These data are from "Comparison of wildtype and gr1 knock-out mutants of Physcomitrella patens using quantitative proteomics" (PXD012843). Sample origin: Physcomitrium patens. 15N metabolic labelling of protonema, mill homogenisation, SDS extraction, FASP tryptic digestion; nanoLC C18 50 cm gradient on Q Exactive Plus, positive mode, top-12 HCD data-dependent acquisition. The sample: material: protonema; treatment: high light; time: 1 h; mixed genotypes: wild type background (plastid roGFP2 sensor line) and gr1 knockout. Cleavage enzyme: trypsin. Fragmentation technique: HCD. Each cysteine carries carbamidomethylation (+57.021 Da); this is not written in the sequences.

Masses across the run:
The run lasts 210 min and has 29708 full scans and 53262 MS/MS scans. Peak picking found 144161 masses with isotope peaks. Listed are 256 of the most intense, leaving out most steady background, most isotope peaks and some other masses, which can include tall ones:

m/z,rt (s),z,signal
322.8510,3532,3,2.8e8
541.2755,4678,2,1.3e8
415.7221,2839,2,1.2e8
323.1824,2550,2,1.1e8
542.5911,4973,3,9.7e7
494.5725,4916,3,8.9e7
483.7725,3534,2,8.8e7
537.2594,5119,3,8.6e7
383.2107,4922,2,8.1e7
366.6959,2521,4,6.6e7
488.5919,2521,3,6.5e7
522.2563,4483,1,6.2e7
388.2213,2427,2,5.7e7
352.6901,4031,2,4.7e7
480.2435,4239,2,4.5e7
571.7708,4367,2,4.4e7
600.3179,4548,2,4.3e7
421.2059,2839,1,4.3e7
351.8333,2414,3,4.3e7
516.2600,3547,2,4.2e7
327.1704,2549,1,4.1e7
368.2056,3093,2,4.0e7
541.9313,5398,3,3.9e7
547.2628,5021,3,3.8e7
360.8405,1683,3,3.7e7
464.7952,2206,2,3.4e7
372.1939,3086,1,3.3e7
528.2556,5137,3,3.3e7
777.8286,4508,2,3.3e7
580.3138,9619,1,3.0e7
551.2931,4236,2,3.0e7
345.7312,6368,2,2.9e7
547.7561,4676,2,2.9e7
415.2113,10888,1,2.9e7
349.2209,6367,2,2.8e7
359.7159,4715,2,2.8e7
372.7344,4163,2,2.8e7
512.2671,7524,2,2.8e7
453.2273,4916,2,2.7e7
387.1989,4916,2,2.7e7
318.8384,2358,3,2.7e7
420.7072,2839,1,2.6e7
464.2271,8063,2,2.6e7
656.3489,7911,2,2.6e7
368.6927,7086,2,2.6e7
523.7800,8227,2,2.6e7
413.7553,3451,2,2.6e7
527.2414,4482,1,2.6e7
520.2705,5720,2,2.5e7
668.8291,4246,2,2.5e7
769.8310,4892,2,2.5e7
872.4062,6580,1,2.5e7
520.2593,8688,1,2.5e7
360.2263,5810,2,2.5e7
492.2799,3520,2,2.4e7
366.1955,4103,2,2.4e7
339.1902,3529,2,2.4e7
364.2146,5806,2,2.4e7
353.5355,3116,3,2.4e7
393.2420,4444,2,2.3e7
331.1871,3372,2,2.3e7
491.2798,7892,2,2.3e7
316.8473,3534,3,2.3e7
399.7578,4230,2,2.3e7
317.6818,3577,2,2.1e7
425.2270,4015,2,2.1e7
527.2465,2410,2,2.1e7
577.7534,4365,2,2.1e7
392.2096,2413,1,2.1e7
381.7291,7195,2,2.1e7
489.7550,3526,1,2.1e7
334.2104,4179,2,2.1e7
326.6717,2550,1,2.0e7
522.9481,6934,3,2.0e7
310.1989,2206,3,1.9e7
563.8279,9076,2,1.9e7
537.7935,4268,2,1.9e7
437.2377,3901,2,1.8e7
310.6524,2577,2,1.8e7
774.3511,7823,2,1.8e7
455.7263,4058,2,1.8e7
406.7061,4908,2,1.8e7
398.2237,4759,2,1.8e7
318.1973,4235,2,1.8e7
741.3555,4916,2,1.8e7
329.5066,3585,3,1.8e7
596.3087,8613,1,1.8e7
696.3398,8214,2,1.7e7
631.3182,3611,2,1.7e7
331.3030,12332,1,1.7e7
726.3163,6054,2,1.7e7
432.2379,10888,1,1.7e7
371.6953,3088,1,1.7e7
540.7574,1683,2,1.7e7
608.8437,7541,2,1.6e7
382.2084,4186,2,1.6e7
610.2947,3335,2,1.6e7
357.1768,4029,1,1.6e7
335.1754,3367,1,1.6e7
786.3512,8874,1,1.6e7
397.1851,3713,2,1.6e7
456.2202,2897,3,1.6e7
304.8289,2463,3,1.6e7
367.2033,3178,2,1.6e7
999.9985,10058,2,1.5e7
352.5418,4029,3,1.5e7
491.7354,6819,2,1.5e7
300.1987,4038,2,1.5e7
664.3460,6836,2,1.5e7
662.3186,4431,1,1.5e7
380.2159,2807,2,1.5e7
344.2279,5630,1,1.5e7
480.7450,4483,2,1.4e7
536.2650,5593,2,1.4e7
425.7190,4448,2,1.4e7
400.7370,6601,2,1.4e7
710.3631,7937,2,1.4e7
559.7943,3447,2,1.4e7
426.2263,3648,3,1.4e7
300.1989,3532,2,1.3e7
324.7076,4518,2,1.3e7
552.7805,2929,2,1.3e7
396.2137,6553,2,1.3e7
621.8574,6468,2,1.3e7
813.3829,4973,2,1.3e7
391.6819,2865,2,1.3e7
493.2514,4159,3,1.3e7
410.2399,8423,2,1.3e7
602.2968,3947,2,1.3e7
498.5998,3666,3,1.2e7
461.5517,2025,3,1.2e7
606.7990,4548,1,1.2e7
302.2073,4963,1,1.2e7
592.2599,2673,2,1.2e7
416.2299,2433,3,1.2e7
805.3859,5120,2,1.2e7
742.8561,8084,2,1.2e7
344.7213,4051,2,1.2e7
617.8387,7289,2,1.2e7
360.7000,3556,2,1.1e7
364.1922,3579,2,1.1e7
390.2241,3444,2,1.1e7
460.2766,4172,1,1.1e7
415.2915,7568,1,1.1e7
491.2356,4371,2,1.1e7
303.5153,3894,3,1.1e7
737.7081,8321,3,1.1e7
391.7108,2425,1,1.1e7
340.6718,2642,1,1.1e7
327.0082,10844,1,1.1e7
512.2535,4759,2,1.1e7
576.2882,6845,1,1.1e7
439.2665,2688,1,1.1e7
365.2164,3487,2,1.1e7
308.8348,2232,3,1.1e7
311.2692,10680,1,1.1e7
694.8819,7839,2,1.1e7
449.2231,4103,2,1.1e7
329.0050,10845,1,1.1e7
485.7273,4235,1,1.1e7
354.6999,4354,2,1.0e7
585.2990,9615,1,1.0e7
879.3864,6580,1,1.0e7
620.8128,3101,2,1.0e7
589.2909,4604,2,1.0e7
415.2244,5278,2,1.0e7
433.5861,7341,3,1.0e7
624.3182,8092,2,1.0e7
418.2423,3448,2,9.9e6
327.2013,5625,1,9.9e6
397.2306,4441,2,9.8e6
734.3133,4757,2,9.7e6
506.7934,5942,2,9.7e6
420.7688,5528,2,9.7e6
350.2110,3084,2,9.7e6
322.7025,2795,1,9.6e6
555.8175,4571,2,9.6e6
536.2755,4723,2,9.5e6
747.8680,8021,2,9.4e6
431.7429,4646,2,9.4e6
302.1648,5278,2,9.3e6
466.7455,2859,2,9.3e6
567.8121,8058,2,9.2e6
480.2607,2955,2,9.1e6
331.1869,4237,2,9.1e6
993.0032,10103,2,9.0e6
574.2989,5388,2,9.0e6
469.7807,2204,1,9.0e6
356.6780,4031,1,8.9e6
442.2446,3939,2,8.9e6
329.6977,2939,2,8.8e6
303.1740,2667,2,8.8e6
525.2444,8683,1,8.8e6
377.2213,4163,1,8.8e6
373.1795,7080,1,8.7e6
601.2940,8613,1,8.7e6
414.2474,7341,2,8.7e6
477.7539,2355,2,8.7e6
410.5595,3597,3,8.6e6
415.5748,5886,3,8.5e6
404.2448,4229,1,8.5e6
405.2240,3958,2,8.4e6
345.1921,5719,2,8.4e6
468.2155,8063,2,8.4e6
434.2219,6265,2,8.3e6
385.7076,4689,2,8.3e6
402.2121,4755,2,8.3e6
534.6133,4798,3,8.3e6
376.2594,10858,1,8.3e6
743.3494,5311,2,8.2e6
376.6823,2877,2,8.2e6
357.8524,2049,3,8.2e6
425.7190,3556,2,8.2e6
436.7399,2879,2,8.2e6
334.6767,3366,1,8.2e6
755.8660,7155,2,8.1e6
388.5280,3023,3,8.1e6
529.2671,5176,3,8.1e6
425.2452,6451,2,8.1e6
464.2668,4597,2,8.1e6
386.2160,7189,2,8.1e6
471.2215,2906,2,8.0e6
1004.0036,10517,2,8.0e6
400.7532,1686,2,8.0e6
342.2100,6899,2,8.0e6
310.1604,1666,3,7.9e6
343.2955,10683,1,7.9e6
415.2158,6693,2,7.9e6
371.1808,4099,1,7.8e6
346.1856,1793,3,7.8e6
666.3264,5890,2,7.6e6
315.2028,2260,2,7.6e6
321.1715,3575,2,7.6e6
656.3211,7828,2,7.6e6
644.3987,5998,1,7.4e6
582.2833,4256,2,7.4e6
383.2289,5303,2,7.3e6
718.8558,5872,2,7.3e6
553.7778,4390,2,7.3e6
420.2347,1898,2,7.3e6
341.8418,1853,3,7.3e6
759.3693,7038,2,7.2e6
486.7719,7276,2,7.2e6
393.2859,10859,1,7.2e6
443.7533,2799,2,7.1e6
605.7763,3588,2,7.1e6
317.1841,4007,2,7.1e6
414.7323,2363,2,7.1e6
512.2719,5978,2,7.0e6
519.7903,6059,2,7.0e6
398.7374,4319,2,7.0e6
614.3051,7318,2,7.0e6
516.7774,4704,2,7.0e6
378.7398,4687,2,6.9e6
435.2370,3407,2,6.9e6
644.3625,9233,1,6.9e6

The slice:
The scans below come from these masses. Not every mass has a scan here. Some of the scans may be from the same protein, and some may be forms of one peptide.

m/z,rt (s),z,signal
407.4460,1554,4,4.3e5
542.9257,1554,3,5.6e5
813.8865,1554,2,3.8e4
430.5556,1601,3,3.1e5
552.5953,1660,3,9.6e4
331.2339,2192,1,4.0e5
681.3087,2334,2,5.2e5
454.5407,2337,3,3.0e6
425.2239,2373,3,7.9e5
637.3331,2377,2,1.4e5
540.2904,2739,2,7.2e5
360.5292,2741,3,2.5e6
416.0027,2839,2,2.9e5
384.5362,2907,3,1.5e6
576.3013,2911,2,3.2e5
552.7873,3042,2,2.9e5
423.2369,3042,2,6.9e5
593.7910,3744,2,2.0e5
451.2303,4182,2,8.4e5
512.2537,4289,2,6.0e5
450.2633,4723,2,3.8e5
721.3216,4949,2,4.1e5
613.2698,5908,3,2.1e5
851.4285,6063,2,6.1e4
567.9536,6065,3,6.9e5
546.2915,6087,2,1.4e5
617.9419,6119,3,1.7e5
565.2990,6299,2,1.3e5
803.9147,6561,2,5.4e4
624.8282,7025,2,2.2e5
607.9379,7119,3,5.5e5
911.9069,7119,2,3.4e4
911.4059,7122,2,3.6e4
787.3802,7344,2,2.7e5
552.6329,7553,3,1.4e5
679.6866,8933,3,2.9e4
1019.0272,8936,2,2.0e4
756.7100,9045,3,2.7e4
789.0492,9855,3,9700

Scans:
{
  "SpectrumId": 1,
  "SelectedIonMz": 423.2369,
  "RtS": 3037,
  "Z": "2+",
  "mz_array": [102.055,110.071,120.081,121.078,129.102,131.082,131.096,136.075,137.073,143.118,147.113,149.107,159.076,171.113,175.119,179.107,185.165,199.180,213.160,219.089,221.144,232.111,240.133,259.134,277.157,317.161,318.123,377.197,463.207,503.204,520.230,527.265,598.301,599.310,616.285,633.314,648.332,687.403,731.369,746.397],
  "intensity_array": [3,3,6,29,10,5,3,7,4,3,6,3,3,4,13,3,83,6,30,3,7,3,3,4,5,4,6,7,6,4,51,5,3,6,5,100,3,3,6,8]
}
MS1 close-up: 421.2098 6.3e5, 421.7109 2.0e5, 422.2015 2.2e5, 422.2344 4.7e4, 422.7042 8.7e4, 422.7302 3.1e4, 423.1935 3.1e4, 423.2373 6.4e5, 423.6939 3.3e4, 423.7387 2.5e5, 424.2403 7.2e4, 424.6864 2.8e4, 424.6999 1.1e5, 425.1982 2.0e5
Proposed peptides:
#1 VIIGQCR [0.99]
Peak labels: 633.31 is y_5 | 185.17 is a_2 | 520.23 is y_4 | 213.16 is b_2 | 175.12 is y_1 | 746.40 is y_6 | 318.12 is y_2-NH3 | 463.21 is y_3 | 616.29 is y_5-NH3 | 503.20 is y_4-NH3 | 171.11 is internal-IG | 317.16 is y_5++ | 143.12 is internal-IG-CO

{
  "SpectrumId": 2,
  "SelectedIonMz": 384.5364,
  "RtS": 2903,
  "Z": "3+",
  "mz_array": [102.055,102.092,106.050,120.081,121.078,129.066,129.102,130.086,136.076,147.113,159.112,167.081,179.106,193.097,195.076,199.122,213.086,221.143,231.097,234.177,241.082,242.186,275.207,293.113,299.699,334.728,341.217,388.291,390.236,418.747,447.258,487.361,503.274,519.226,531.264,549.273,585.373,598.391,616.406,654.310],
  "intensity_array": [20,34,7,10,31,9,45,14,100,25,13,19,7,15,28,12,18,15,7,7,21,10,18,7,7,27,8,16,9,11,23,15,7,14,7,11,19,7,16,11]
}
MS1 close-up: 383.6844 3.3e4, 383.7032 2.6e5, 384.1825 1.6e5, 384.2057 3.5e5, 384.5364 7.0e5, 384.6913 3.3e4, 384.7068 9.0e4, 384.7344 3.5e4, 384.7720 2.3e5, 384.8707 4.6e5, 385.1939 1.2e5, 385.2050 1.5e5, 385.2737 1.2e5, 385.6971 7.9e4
Proposed peptides:
#1 EEGGYEVIKK [0.99]
Peak labels: 136.08 is imm. Y | 129.10 is y_1-H2O | 147.11 is y_1 | 447.26 is y_8++ | 241.08 is b_2-H2O | 102.06 is a_1 | 275.21 is y_2 | 616.41 is y_5 | 388.29 is y_3 | 487.36 is y_4 | 130.09 is y_1-NH3 | 418.75 is y_7++ | 242.19 is internal-IK | 390.24 is y_6++ | 598.39 is y_5-H2O | 293.11 is internal-YE | 299.70 is y_5-H2O++ | 231.10 is a_2

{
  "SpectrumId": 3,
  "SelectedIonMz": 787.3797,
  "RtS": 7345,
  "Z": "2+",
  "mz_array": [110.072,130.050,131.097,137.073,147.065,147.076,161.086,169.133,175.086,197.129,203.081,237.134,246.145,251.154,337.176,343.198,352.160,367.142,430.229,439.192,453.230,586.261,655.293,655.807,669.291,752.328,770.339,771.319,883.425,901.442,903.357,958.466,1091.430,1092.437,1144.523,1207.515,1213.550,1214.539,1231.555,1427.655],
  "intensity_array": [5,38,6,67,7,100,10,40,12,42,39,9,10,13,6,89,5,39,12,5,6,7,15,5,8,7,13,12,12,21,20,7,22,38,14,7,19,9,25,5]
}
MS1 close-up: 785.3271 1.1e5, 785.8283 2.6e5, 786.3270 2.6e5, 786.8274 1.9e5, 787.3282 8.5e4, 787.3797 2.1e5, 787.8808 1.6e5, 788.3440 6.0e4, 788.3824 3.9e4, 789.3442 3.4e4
Proposed peptides:
#1 VHDSFTTIGDASPVQ [0.99]
Peak labels: 147.08 is y_1 | 343.20 is y_3 | 197.13 is internal-PV | 169.13 is internal-PV-CO | 130.05 is y_1-NH3 | 1231.56 is b_12 | 901.44 is b_8 | 1213.55 is b_12-H2O | 1144.52 is b_11 | 770.34 is b_7-H2O | 883.43 is b_8-H2O | 430.23 is y_4 | 246.15 is y_2 | 237.13 is b_2 | 669.29 is b_6-H2O | 958.47 is b_9 | 586.26 is b_5 | 110.07 is imm. H | 655.81 is b_13-H2O++ | 352.16 is b_3 | 439.19 is b_4

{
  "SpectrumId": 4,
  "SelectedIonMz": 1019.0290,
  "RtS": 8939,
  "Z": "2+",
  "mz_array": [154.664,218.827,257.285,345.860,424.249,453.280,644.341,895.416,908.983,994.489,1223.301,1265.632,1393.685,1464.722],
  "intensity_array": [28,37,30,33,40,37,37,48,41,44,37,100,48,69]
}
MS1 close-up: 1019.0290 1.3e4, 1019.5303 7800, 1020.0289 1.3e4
Proposed peptides:
#1 YGPLAAAQGTIVVDNSSAFR [0.90]
Peak labels: 1265.63 is y_12 | 1464.72 is y_14 | 1393.69 is y_13 | 895.42 is y_8 | 994.49 is y_9 | 908.98 is y_18++ | 424.25 is internal-PLAAA | 644.34 is b_7

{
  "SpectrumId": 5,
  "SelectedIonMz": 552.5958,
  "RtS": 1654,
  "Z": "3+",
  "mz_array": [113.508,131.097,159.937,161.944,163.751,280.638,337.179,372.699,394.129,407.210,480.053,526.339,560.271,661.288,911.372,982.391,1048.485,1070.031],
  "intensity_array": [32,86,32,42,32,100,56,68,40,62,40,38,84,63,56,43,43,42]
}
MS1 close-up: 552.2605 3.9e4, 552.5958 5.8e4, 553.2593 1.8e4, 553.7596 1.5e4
Proposed peptides:
#1 HREHIASYGEGNER via the M+1 peak [0.85]
Peak labels: 280.64 is b_4++ | 560.27 is b_4 | 372.70 is b_6++ | 661.29 is y_6 | 407.21 is b_7-H2O++ | 337.18 is b_5++ | 911.37 is y_8

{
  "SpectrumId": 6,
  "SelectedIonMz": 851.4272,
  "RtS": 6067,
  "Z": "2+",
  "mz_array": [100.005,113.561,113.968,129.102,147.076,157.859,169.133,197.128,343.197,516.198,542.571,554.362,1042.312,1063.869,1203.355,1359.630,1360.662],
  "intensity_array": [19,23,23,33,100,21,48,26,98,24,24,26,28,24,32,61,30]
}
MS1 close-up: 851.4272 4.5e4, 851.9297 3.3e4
Against scan 3, this peptide measures about 128.10 Da heavier. Shared peaks include scan 3's y_1 and y_3. Moved by the same mass: that scan's b_12 to 1359.63 (b_13 here).
Proposed peptides:
#1 KVHDSFTTIGDASPVQ [0.60]
Peak labels: 147.08 is y_1 | 343.20 is y_3 | 1359.63 is b_13 | 169.13 is internal-PV-CO | 197.13 is internal-PV

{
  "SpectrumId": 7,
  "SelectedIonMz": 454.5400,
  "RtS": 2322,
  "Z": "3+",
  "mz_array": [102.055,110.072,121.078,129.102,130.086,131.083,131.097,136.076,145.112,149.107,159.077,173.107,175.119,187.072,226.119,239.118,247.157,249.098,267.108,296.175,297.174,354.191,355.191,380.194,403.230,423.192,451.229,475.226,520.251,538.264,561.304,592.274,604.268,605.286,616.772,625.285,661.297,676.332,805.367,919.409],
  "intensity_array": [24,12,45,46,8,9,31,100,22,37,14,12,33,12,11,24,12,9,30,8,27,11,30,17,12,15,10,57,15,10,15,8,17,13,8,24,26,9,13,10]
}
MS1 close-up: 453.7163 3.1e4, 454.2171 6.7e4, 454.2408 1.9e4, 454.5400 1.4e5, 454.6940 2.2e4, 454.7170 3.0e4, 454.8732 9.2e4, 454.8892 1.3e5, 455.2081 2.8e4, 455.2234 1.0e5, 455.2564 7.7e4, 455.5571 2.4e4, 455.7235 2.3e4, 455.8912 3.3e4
Proposed peptides:
#1 EHIASYGEGNER [0.99]
Peak labels: 136.08 is imm. Y | 475.23 is y_4 | 175.12 is y_1 | 267.11 is b_2 | 661.30 is y_6 | 102.06 is a_1 | 239.12 is a_2 | 380.19 is b_3 | 604.27 is y_5 | 520.25 is b_5-H2O | 159.08 is internal-AS | 110.07 is imm. H | 187.07 is internal-GE | 226.12 is b_4++ | 538.26 is b_5 | 451.23 is b_4 | 249.10 is b_2-H2O | 131.08 is internal-AS-CO
Likely also present: LSDKNEDGTLDR/3 at m/z 454.89, with 403.23 is y_3 | 561.30 is y_5 | 805.37 is y_7 | 919.41 is y_8

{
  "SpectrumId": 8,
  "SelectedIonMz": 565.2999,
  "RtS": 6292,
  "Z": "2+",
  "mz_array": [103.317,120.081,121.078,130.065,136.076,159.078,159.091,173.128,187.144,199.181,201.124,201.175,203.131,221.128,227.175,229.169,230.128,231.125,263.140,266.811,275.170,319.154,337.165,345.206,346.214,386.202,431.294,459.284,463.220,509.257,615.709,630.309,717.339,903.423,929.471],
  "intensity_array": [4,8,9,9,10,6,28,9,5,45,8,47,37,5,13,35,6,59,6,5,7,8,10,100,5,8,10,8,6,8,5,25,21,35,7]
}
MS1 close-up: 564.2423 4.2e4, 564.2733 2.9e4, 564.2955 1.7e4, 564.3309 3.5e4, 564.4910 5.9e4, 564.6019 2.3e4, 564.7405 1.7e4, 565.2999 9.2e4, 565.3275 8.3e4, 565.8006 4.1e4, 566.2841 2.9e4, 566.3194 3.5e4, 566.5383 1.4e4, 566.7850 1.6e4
Proposed peptides:
#1 ILWSPEEQK [0.99]
Peak labels: 199.18 is a_2 | 903.42 is y_7 | 159.09 is imm. W | 630.31 is y_5 | 717.34 is y_6 | 227.18 is b_2 | 386.20 is y_3-H2O | 275.17 is y_2

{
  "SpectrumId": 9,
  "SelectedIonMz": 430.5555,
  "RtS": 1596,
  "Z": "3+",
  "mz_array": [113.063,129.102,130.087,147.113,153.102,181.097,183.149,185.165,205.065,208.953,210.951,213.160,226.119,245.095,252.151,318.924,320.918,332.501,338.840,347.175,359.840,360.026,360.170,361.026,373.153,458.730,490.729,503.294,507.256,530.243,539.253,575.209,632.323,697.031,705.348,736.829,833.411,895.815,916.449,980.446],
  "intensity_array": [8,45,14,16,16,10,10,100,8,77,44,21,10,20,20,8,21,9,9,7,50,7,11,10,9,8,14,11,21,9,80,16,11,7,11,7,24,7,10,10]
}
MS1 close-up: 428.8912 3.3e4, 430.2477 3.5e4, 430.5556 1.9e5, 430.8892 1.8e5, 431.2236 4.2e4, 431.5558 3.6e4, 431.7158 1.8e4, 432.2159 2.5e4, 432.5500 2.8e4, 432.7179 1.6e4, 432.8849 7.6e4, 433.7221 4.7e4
Proposed peptides:
#1 VIPM(+15.99)GASDGGNKK [0.99]
Peak labels: 185.17 is a_2 | 539.25 is y_11++ | 359.84 is y_11+++ | 129.10 is y_1-H2O | 833.41 is y_9 | 213.16 is b_2 | 507.26 is y_11-CH4SO++ | 245.10 is internal-PM(+15.99) | 252.15 is y_5++ | 147.11 is y_1 | 575.21 is internal-PM(+15.99)GASD | 130.09 is y_1-NH3 | 490.73 is y_10++ | 503.29 is y_5 | 705.35 is y_7 | 980.45 is y_10 | 916.45 is y_10-CH4SO | 530.24 is y_11-H2O++ | 373.15 is internal-PM(+15.99)GA | 458.73 is y_10-CH4SO++ | 205.07 is internal-M(+15.99)G

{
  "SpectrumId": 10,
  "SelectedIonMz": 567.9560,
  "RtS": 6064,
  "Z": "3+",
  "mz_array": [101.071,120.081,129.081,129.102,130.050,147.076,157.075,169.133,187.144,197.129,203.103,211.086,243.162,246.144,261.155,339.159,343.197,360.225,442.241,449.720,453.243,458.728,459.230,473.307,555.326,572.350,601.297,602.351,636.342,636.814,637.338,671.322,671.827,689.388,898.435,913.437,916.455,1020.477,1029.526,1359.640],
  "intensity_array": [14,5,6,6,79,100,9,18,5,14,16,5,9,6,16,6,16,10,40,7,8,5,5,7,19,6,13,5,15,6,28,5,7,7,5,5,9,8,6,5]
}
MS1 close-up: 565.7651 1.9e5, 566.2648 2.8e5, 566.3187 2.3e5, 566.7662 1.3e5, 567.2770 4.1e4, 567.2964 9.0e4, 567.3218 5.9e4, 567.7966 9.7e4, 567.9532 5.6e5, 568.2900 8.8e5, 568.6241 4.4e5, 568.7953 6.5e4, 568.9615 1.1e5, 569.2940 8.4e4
Relative to scan 3, this peptide measures about 128.10 Da heavier. The peaks in common include scan 3's y_1, y_2 and y_3. Moved by the same mass: that scan's b_8 to 1029.53 (b_9 here), b_12 to 1359.64 (b_13 here).
Proposed peptides:
#1 KVHDSFTTIGDASPVQ [0.90]
Peak labels: 147.08 is y_1 | 130.05 is y_1-NH3 | 169.13 is internal-PV-CO | 203.10 is internal-TT | 343.20 is y_3 | 197.13 is internal-PV | 101.07 is imm. Q | 601.30 is b_11++ | 916.46 is b_8 | 671.83 is b_13-H2O++ isotope | 449.72 is b_8-H2O++ | 636.81 is b_12++ | 246.14 is y_2 | 1029.53 is b_9 | 898.44 is b_8-H2O | 120.08 is imm. F | 671.32 is b_13-H2O++ | 459.23 is b_8++ isotope | 458.73 is b_8++ | 1359.64 is b_13

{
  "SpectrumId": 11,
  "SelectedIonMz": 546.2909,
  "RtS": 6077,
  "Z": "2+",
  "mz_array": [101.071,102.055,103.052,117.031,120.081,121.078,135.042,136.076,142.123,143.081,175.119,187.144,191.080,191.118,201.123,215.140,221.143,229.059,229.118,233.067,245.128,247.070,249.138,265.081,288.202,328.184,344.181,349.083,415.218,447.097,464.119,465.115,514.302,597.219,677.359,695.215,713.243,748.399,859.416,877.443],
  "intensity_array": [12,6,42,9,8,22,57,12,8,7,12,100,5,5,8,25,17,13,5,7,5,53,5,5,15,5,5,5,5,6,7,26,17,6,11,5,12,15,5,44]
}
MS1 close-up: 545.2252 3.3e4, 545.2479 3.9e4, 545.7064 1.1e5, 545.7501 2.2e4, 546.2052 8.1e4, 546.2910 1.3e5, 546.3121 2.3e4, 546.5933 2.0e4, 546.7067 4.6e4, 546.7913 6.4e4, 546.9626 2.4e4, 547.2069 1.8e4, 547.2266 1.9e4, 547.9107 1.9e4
Proposed peptides:
#1 TIEAYPELR [0.99]
Peak labels: 187.14 is a_2 | 877.44 is y_7 | 215.14 is b_2 | 514.30 is y_4 | 288.20 is y_2 | 748.40 is y_6 | 136.08 is imm. Y | 175.12 is y_1 | 677.36 is y_5 | 102.06 is imm. E | 415.22 is b_4 | 344.18 is b_3 | 249.14 is y_4-NH3++

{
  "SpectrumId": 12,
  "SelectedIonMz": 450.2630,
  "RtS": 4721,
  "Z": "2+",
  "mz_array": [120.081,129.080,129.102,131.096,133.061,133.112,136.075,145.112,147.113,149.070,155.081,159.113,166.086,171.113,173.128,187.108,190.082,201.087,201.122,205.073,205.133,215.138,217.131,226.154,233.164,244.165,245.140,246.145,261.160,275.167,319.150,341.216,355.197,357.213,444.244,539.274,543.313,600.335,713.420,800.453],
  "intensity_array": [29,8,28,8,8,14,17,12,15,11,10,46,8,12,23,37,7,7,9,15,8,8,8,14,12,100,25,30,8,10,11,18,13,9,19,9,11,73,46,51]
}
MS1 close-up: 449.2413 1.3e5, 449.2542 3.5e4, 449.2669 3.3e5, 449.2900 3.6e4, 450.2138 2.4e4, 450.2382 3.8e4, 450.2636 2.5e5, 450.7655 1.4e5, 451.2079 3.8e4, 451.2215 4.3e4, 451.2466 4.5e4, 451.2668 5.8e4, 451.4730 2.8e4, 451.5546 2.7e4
Proposed peptides:
#1 VSLGVAEPK [0.99]
Peak labels: 244.17 is y_2 | 600.34 is y_6 | 800.45 is y_8 | 159.11 is a_2 | 713.42 is y_7 | 187.11 is b_2 | 129.10 is y_1-H2O | 173.13 is internal-SL-CO | 444.24 is y_4 | 341.22 is internal-LGVA | 147.11 is y_1 | 226.15 is y_2-H2O | 355.20 is y_3-H2O | 171.11 is internal-LG | 543.31 is y_5 | 357.21 is b_4 | 201.12 is internal-SL | 201.09 is internal-AE

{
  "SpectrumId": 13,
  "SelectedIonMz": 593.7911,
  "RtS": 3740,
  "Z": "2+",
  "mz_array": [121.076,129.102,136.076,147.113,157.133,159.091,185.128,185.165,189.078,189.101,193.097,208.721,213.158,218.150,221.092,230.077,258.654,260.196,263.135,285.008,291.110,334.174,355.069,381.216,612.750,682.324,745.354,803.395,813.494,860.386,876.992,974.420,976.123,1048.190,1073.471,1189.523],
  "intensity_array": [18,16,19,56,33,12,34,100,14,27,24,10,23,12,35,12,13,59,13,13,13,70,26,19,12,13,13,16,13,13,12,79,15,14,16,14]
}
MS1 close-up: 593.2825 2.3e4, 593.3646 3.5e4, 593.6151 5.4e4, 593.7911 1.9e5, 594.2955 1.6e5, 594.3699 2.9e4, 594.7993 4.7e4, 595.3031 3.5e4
Proposed peptides:
#1 IVNDNYSYAK [0.99]
Peak labels: 185.17 is a_2 | 974.42 is y_8 | 147.11 is y_1 | 213.16 is b_2 | 136.08 is imm. Y | 381.22 is y_3 | 129.10 is y_1-H2O | 1073.47 is y_9 | 745.35 is y_6 | 860.39 is y_7 | 218.15 is y_2

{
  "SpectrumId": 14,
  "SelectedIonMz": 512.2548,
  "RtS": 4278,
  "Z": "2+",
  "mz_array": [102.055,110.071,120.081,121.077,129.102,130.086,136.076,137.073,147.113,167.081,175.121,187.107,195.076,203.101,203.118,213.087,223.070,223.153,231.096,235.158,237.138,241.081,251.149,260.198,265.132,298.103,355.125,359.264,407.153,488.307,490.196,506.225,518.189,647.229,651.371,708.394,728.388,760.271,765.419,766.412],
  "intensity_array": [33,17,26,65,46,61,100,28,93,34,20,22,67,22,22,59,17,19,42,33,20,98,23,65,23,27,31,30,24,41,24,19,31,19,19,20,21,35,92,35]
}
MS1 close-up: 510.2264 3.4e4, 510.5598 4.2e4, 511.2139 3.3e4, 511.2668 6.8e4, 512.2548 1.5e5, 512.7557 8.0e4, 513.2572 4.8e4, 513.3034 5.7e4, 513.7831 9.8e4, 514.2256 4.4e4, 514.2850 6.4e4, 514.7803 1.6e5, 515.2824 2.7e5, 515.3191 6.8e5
Relative to scan 2, this peptide measures about 128.09 Da lighter. Recurring here: that scan's y_1. Moved by the same mass: scan 2's y_3 to 260.20 (y_2 here), y_4 to 359.26 (y_3 here), y_5 to 488.31 (y_4 here).
Proposed peptides:
#1 EEGGYEVIK [0.99]
Peak labels: 136.08 is imm. Y | 241.08 is b_2-H2O | 147.11 is y_1 | 765.42 is y_7 | 260.20 is y_2 | 130.09 is y_1-NH3 | 129.10 is y_1-H2O | 231.10 is a_2 | 488.31 is y_4 | 102.06 is a_1 | 355.13 is b_4-H2O | 518.19 is b_5-H2O | 359.26 is y_3 | 298.10 is b_3-H2O | 407.15 is internal-EGGY | 708.39 is y_6 | 647.23 is b_6-H2O | 651.37 is y_5

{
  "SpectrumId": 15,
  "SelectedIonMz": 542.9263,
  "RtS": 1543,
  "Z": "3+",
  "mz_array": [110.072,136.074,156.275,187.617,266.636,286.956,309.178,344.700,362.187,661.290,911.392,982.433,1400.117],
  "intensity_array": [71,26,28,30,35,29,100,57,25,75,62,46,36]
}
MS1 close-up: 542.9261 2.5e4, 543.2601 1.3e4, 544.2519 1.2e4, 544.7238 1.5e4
Proposed peptides:
#1 HKEHIASYGEGNER [0.90]
Peak labels: 661.29 is y_6 | 110.07 is imm. H | 911.39 is y_8 | 982.43 is y_9 | 266.64 is b_4++ | 136.07 is imm. Y

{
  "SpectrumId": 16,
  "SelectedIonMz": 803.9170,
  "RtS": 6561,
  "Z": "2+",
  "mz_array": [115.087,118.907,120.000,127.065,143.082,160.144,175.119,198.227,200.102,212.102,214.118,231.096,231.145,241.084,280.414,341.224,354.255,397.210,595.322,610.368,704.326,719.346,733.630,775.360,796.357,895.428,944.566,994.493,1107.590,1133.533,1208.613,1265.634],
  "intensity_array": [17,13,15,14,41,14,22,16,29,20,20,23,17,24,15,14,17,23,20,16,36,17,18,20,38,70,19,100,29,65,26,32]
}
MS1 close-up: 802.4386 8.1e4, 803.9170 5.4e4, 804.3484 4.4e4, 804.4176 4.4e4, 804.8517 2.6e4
Compared with scan 4, the neutral mass is about 430.22 Da lighter. Recurring here: that scan's y_8, y_9 and y_12. Moved by the same mass: scan 4's b_7 to 214.12 (b_3 here).
Proposed peptides:
#1 AAAQGTIVVDNSSAFR [0.99]
Peak labels: 994.49 is y_9 | 895.43 is y_8 | 143.08 is b_2 | 796.36 is y_7 | 1265.63 is y_12 | 1107.59 is y_10 | 200.10 is internal-AQ | 1208.61 is y_11 | 175.12 is y_1 | 214.12 is b_3 | 595.32 is b_7-H2O | 115.09 is a_2

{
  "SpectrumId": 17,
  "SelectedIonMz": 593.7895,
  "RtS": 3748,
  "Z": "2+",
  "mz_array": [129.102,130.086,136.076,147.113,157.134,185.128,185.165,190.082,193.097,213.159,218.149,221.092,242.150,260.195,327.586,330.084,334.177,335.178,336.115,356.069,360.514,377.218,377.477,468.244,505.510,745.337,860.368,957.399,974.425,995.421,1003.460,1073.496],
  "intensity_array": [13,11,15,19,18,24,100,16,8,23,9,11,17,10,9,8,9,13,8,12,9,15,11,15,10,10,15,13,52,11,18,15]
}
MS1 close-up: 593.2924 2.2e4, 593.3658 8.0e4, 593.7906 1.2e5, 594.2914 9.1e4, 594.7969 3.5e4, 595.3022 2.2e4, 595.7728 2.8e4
Same precursor as scan 13 and at about the same time. Recurring here: that scan's b_2, y_1, y_2, y_6, y_7 and y_8.
Proposed peptides:
#1 IVNDNYSYAK [0.99]
Peak labels: 185.17 is a_2 | 974.43 is y_8 | 213.16 is b_2 | 147.11 is y_1 | 1073.50 is y_9 | 468.24 is y_4 | 136.08 is imm. Y | 860.37 is y_7 | 129.10 is y_1-H2O | 957.40 is y_8-NH3 | 130.09 is y_1-NH3 | 745.34 is y_6 | 218.15 is y_2

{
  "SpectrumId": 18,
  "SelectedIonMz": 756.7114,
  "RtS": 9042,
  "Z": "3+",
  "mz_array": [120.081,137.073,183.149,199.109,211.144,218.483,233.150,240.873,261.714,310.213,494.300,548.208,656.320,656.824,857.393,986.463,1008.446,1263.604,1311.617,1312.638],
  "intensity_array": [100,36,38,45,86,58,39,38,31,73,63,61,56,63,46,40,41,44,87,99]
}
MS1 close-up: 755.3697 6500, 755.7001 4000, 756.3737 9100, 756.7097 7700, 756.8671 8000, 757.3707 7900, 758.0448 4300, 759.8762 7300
Proposed peptides:
#1 M(+15.99)DEGVPLVVPEVNADAMSHIK via the M+1 peak [0.60]
Peak labels: 1311.62 is y_12 | 656.82 is y_12++ isotope | 548.21 is b_5 | 656.32 is y_12++ | 857.39 is b_8 | 1263.60 is b_12-H2O | 986.46 is y_9

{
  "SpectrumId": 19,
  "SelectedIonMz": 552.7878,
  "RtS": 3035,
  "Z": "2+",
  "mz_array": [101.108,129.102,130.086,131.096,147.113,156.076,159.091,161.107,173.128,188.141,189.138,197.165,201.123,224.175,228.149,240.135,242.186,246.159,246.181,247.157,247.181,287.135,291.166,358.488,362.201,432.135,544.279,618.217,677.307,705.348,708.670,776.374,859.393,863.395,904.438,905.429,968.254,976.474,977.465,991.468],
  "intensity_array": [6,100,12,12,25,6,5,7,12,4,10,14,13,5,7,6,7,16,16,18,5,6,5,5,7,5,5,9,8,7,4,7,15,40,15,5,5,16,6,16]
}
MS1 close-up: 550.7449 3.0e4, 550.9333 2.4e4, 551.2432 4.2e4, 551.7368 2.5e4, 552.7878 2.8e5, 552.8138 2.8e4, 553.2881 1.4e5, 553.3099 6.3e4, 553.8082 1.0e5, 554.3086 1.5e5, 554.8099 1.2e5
Proposed peptides:
#1 KIWSDNDVK [0.99]
Peak labels: 129.10 is y_1-H2O | 863.40 is y_7 | 147.11 is y_1 | 976.47 is y_8 | 246.18 is y_2 | 859.39 is b_7 | 130.09 is y_1-NH3 | 677.31 is y_6 | 242.19 is b_2 | 101.11 is a_1 | 224.18 is b_2-H2O | 544.28 is prec-NH3++ | 432.14 is internal-SDND | 159.09 is imm. W

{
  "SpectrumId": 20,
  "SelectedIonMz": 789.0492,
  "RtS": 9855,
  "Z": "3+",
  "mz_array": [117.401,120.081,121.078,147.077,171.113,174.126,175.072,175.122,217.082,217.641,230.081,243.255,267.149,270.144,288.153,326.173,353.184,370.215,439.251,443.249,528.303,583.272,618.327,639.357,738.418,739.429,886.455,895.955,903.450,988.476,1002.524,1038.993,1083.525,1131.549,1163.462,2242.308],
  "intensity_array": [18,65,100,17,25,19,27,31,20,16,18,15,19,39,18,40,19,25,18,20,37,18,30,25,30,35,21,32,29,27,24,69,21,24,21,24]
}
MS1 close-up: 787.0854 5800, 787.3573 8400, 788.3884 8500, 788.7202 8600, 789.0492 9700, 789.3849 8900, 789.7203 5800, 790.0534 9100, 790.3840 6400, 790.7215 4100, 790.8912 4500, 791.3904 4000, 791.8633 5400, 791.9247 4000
Proposed peptides:
#1 SSITDASLEDLTEVIGDEDKAR via the M+1 peak [0.90]
Peak labels: 1038.99 is y_19++ | 270.14 is b_3-H2O | 175.12 is y_1 | 618.33 is y_5 | 903.45 is y_8 | 175.07 is b_2 | 988.48 is y_18++ | 1002.52 is y_9 | 1131.55 is y_10 | 886.46 is y_16-H2O++ | 443.25 is internal-LTEV | 288.15 is b_3 | 147.08 is a_2

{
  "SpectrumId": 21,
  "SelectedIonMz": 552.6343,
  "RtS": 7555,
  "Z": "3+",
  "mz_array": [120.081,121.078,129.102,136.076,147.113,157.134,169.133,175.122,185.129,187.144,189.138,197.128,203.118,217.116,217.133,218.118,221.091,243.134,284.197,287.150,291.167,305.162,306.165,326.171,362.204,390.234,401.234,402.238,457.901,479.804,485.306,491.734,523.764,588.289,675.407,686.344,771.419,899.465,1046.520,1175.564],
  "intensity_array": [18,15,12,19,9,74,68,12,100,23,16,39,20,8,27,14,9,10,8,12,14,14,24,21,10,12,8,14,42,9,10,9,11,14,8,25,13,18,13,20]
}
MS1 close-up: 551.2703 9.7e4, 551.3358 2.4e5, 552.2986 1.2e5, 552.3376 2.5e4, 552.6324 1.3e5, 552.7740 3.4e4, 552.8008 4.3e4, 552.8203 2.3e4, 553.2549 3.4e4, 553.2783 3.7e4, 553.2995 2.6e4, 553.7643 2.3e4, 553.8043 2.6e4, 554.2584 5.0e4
Proposed peptides:
#1 ALVPVEFSGEHVVSGK via the M+1 peak [0.99]
Peak labels: 185.13 is b_2 | 157.13 is a_2 | 169.13 is internal-VP-CO | 457.90 is y_13+++ | 197.13 is internal-VP | 686.34 is y_13++ | 326.17 is internal-PVE | 1175.56 is y_11 | 120.08 is imm. F | 899.47 is y_9 | 291.17 is y_3 | 588.29 is y_11++ | 1046.52 is y_10 | 129.10 is y_1-H2O | 390.23 is y_4 | 523.76 is y_10++ | 147.11 is y_1 | 284.20 is b_3

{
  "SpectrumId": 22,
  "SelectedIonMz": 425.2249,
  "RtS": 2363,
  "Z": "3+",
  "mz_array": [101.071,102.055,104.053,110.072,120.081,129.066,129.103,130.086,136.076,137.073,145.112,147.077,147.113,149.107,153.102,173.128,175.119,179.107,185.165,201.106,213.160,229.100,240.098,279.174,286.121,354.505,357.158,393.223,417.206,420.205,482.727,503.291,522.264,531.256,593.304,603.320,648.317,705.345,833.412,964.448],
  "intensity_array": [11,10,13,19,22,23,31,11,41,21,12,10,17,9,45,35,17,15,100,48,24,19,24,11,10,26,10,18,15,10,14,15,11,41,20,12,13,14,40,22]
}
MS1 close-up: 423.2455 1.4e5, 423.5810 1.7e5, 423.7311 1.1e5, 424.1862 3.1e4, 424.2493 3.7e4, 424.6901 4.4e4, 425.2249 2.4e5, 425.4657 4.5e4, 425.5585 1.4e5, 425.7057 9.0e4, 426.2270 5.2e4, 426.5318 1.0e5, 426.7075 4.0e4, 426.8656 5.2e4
Against scan 9, the neutral mass is about 15.99 Da lighter. Recurring here: that scan's b_2, y_1, y_5, y_7 and y_9. Shifted by that mass, divided by the ion's charge: scan 9's y_10 to 964.45, y_10++ to 482.73, y_11++ to 531.26, y_11+++ to 354.51.
Proposed peptides:
#1 VIPMGASDGGNKK [0.99]
Peak labels: 185.17 is a_2 | 531.26 is y_11++ | 833.41 is y_9 | 129.10 is y_1-H2O | 354.51 is y_11+++ | 213.16 is b_2 | 964.45 is y_10 | 147.11 is y_1 | 503.29 is y_5 | 417.21 is y_9++ | 705.35 is y_7 | 482.73 is y_10++ | 104.05 is imm. M | 130.09 is y_1-NH3 | 357.16 is internal-PMGA | 286.12 is internal-PMG

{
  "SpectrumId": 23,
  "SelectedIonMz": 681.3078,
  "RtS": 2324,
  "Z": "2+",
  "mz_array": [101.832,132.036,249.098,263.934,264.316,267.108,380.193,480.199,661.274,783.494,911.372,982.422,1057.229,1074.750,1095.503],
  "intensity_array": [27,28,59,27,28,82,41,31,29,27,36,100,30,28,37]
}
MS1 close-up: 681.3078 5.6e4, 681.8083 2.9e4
Proposed peptides:
#1 EHIASYGEGNER [0.90]
Peak labels: 982.42 is y_9 | 267.11 is b_2 | 249.10 is b_2-H2O | 380.19 is b_3 | 1095.50 is y_10

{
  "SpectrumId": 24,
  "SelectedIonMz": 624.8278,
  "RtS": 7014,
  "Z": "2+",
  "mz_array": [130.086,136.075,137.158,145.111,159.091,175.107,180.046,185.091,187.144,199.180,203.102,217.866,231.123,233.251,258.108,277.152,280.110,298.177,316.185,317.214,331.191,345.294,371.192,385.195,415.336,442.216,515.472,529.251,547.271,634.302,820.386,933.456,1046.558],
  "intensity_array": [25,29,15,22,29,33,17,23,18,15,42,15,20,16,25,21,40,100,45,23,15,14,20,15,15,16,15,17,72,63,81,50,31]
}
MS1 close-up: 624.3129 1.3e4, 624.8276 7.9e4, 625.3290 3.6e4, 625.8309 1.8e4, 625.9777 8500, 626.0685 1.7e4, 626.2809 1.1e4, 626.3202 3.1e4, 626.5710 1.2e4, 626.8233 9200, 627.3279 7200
Proposed peptides:
#1 TTILWSPSESK [0.99]
Peak labels: 298.18 is b_3-H2O | 820.39 is y_7 | 547.27 is y_5 | 634.30 is y_6 | 933.46 is y_8 | 316.19 is b_3 | 203.10 is b_2 | 175.11 is a_2 | 1046.56 is y_9 | 159.09 is imm. W | 130.09 is y_1-NH3 | 185.09 is b_2-H2O | 529.25 is y_5-H2O

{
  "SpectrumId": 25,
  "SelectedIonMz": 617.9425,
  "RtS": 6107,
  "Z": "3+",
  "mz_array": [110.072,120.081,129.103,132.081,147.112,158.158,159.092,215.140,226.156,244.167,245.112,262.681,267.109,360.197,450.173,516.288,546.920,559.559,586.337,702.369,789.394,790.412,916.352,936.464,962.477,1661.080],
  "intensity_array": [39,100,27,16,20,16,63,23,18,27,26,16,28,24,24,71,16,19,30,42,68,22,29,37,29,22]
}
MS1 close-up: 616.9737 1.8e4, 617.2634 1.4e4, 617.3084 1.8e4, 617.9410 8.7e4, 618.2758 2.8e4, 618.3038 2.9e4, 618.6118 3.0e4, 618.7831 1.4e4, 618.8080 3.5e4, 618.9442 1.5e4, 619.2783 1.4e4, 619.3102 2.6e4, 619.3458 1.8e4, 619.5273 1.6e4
Proposed peptides:
#1 HETADM(+15.99)NTFSWGVANR [0.90]
Peak labels: 120.08 is imm. F | 516.29 is y_5 | 789.39 is y_7 | 159.09 is imm. W | 702.37 is y_6 | 110.07 is imm. H | 936.46 is y_8 | 916.35 is b_8 | 267.11 is b_2 | 360.20 is y_3

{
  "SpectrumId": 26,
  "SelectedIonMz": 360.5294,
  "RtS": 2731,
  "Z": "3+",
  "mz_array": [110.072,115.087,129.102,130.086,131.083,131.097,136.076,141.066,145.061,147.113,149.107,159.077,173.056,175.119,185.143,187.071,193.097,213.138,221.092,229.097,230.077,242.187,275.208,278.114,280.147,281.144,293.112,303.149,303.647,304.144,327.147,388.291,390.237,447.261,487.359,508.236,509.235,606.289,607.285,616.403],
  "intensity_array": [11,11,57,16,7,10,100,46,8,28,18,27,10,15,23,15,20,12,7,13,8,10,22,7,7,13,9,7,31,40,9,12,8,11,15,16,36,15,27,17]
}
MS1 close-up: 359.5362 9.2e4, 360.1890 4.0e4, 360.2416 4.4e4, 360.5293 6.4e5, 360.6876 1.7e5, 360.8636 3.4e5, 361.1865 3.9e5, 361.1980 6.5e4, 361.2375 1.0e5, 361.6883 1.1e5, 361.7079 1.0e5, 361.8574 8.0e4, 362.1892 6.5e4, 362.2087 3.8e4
Proposed peptides:
#1 ADGGYEVIKK [0.99]
Peak labels: 136.08 is imm. Y | 129.10 is y_1-H2O | 147.11 is y_1 | 159.08 is a_2 | 275.21 is y_2 | 616.40 is y_5 | 130.09 is y_1-NH3 | 487.36 is y_4 | 187.07 is b_2 | 388.29 is y_3 | 447.26 is y_8++ | 390.24 is y_6++ | 230.08 is internal-DGG | 278.11 is internal-GGY

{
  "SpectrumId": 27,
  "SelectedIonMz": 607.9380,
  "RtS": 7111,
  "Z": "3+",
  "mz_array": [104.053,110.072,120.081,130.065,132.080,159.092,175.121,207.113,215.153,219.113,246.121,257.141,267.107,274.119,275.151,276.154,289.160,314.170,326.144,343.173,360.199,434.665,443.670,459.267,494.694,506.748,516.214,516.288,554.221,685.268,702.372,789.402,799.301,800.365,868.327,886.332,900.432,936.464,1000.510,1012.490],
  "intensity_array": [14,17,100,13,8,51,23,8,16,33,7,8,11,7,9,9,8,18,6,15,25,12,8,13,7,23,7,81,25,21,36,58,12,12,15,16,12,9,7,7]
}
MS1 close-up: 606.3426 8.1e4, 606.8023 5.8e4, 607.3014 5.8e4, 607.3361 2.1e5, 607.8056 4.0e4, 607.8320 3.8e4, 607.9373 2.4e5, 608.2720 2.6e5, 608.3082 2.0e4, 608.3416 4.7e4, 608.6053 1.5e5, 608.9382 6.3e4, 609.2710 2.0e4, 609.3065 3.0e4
Proposed peptides:
#1 HETADMNSFSWGVANR [0.99]
Peak labels: 120.08 is imm. F | 516.29 is y_5 | 789.40 is y_7 | 159.09 is imm. W | 702.37 is y_6 | 360.20 is y_3 | 554.22 is b_5 | 175.12 is y_1 | 685.27 is b_6 | 110.07 is imm. H | 886.33 is b_8 | 868.33 is b_8-H2O | 343.17 is y_3-NH3 | 104.05 is imm. M | 459.27 is y_4 | 799.30 is b_7 | 434.67 is b_8-H2O++ | 267.11 is b_2 | 936.46 is y_8 | 443.67 is b_8++ | 289.16 is y_2 | 274.12 is internal-SW

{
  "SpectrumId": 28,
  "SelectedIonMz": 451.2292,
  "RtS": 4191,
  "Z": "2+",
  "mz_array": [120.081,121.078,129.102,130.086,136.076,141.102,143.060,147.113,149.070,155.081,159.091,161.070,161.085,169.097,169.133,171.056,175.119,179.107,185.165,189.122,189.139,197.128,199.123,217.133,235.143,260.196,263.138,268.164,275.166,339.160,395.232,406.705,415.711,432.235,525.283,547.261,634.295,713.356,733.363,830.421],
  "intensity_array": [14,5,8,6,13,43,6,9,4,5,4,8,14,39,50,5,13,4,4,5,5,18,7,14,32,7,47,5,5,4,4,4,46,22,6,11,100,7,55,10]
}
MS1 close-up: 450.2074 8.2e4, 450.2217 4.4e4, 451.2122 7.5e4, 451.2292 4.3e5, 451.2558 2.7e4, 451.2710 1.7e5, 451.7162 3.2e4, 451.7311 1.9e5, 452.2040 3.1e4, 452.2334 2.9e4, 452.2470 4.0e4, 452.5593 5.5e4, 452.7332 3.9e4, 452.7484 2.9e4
Proposed peptides:
#1 APVSDWAR [0.99]
Peak labels: 634.30 is y_5 | 733.36 is y_6 | 169.13 is internal-PV-CO | 415.71 is y_7++ | 141.10 is a_2 | 169.10 is b_2 | 432.24 is y_3 | 197.13 is internal-PV | 175.12 is y_1 | 547.26 is y_4 | 830.42 is y_7 | 268.16 is b_3 | 159.09 is imm. W | 406.71 is y_7-H2O++

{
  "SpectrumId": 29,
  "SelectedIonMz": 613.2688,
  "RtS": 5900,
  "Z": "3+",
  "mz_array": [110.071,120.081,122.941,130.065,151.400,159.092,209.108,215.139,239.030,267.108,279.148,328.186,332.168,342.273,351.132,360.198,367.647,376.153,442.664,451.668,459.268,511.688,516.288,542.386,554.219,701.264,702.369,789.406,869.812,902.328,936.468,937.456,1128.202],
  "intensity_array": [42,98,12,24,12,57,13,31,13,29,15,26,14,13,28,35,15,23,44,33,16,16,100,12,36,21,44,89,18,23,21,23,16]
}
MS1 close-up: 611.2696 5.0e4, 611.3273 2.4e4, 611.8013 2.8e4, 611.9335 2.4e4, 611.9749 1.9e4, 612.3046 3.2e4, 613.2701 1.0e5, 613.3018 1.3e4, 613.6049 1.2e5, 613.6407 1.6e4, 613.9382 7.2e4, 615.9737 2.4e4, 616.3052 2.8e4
Relative to scan 27, this peptide measures about 15.99 Da heavier. Shared peaks include scan 27's b_2, b_5, y_3, y_4, y_5, y_6, y_7 and y_8. Moved by the same mass, divided by the ion's charge: scan 27's b_8 to 902.33, b_8++ to 451.67.
Proposed peptides:
#1 HETADM(+15.99)NSFSWGVANR [0.99]
Peak labels: 516.29 is y_5 | 120.08 is imm. F | 789.41 is y_7 | 159.09 is imm. W | 702.37 is y_6 | 442.66 is b_8-H2O++ | 110.07 is imm. H | 554.22 is b_5 | 360.20 is y_3 | 451.67 is b_8++ | 267.11 is b_2 | 351.13 is b_6++ | 902.33 is b_8 | 936.47 is y_8 | 459.27 is y_4

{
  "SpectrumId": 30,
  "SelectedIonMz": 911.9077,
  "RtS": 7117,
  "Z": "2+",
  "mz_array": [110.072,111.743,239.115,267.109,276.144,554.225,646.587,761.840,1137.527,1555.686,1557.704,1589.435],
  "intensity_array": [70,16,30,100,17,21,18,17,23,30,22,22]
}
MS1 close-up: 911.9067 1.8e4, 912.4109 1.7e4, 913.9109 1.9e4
Proposed peptides:
#1 HETADMNSFSWGVANR via the M+1 peak [0.60]
Peak labels: 267.11 is b_2 | 110.07 is imm. H | 239.12 is a_2 | 1555.69 is y_14 | 1137.53 is y_10 | 554.23 is b_5

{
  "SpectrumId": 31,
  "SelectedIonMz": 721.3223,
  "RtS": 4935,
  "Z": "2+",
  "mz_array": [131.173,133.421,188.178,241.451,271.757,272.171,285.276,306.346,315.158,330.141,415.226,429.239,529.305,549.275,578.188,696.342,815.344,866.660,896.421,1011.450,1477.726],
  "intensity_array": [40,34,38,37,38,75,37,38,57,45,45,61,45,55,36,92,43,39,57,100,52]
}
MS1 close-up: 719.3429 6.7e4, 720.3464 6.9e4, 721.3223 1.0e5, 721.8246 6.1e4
Proposed peptides:
#1 GTNGTDAEFYNPR [0.99]
Peak labels: 1011.45 is y_8 | 696.34 is y_5 | 272.17 is y_2 | 896.42 is y_7 | 549.28 is y_4 | 330.14 is b_4

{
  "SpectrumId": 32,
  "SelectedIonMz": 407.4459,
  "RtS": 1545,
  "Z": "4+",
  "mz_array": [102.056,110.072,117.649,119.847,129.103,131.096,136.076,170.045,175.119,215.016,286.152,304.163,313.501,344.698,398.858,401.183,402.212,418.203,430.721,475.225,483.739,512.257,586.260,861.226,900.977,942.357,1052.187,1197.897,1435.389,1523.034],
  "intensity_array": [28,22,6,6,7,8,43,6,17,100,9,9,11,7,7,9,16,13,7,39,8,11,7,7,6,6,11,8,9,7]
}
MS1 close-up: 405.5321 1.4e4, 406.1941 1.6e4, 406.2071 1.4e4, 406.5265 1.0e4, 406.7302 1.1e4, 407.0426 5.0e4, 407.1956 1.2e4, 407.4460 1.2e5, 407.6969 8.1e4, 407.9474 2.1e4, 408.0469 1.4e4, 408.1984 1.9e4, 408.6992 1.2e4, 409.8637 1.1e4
Proposed peptides:
#1 HKEHIASYGEGNER [0.99]
Peak labels: 136.08 is imm. Y | 475.23 is y_4 | 102.06 is imm. E | 110.07 is imm. H | 175.12 is y_1 | 402.21 is b_7++ | 418.20 is y_3 | 512.26 is b_9++ | 304.16 is y_2 | 401.18 is y_3-NH3 | 286.15 is y_2-H2O | 483.74 is b_8++ | 586.26 is y_5-H2O

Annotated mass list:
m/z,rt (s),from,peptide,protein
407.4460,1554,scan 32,HKEHIASYGEGNER,a variant or close relative of Glutamine synthetase (A9RP01)
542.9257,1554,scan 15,HKEHIASYGEGNER,a variant or close relative of Glutamine synthetase (A9RP01)
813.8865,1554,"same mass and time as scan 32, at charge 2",HKEHIASYGEGNER,a variant or close relative of Glutamine synthetase (A9RP01)
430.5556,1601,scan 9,VIPM(+15.99)GASDGGNKK,Small ribosomal subunit protein uS17 N-terminal domain-containing protein (A9RQ30)
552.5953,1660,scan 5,HREHIASYGEGNER via the M+1 peak,Glutamine synthetase (A9RP01)
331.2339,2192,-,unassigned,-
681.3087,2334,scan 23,EHIASYGEGNER,Glutamine synthetase (A9RP01)
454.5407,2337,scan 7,EHIASYGEGNER,Glutamine synthetase (A9RP01)
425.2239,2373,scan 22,VIPMGASDGGNKK,Small ribosomal subunit protein uS17 N-terminal domain-containing protein (A9RQ30)
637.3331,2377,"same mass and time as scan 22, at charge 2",VIPMGASDGGNKK,Small ribosomal subunit protein uS17 N-terminal domain-containing protein (A9RQ30)
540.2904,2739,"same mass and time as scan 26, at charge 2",ADGGYEVIKK,a variant or close relative of Glutamine synthetase (A9RP01)
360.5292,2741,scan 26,ADGGYEVIKK,a variant or close relative of Glutamine synthetase (A9RP01)
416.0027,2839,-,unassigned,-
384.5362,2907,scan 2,EEGGYEVIKK,Glutamine synthetase (A9RP01)
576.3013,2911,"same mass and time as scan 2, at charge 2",EEGGYEVIKK,Glutamine synthetase (A9RP01)
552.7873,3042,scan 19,KIWSDNDVK,aspartate-semialdehyde dehydrogenase (A0A7I3ZHY3)
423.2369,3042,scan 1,VIIGQCR,Small ribosomal subunit protein uS17 N-terminal domain-containing protein (A9RQ30)
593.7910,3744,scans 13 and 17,IVNDNYSYAK,Nucleolar protein 56 (A9RLI9)
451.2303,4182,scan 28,APVSDWAR,PsbP C-terminal domain-containing protein (A0A2K1KN31)
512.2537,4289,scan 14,EEGGYEVIK,Glutamine synthetase (A9RP01)
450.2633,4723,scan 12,VSLGVAEPK,Nucleolar protein 56 (A9RLI9)
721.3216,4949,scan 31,GTNGTDAEFYNPR,PsbP C-terminal domain-containing protein (A0A2K1KN31)
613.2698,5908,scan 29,HETADM(+15.99)NSFSWGVANR,a variant or close relative of Glutamine synthetase (A9RP01)
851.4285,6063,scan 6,KVHDSFTTIGDASPVQ (uncertain),"PsbP C-terminal domain-containing protein (A0A2K1KN31), if the peptide is right"
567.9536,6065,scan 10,KVHDSFTTIGDASPVQ,PsbP C-terminal domain-containing protein (A0A2K1KN31)
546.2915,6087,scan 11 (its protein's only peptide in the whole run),TIEAYPELR,Reticulon-like protein (A0A2K1KJE3) (rests on one peptide)
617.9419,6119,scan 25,HETADM(+15.99)NTFSWGVANR,Glutamine synthetase (A9RP01)
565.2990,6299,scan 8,ILWSPEEQK,Glutamine synthetase (A9RP01)
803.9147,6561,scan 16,AAAQGTIVVDNSSAFR,aspartate-semialdehyde dehydrogenase (A0A7I3ZHY3)
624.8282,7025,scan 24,TTILWSPSESK,a variant or close relative of Glutamine synthetase (A9RP01)
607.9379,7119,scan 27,HETADMNSFSWGVANR,a variant or close relative of Glutamine synthetase (A9RP01)
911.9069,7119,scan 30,HETADMNSFSWGVANR via the M+1 peak (uncertain),"a variant or close relative of Glutamine synthetase (A9RP01), if the peptide is right"
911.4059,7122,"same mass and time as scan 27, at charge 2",HETADMNSFSWGVANR,a variant or close relative of Glutamine synthetase (A9RP01)
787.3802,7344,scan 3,VHDSFTTIGDASPVQ,PsbP C-terminal domain-containing protein (A0A2K1KN31)
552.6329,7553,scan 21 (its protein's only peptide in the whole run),ALVPVEFSGEHVVSGK via the M+1 peak,Reticulon-like protein (A0A2K1KJE3) (rests on one peptide)
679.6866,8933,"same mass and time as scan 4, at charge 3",YGPLAAAQGTIVVDNSSAFR,aspartate-semialdehyde dehydrogenase (A0A7I3ZHY3)
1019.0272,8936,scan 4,YGPLAAAQGTIVVDNSSAFR,aspartate-semialdehyde dehydrogenase (A0A7I3ZHY3)
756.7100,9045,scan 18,M(+15.99)DEGVPLVVPEVNADAMSHIK via the M+1 peak (uncertain),"aspartate-semialdehyde dehydrogenase (A0A7I3ZHY3), if the peptide is right"
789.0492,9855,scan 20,SSITDASLEDLTEVIGDEDKAR via the M+1 peak,Nucleolar protein 56 (A9RLI9)

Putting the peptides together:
- Scans 1, 9 and 22: 2 peptides of Small ribosomal subunit protein uS17 N-terminal domain-containing protein (LOC112278056, A9RQ30). These scans cover residues 124-130 and 143-155 of its 160 residues.
- Scans 2, 5, 7, 8, 14, 15, 23, 24, 25, 26, 27, 29 and 32: 10 peptides of Glutamine synthetase (LOC112295368, A9RP01) or of its close relatives. Scan 30 may belong here too.
- Scans 3, 10, 28 and 31: 4 peptides of PsbP C-terminal domain-containing protein (LOC112281476, A0A2K1KN31). These scans cover residues 146-158, 244-251 and 258-273 of its 273 residues. Scan 6 may belong here too.
- Scans 4, 16 and 19: 3 peptides of aspartate-semialdehyde dehydrogenase (LOC112282327, A0A7I3ZHY3). These scans cover residues 156-175 and 301-309 of its 415 residues. Scan 18 may belong here too.
- Scans 11 and 21: 2 peptides of Reticulon-like protein (LOC112282407, A0A2K1KJE3). These scans cover residues 238-253 and 353-361 of its 576 residues.
- Scans 12, 13, 17 and 20: 3 peptides of Nucleolar protein 56 (LOC112293418, A9RLI9). These scans cover residues 94-102, 206-215 and 224-245 of its 590 residues.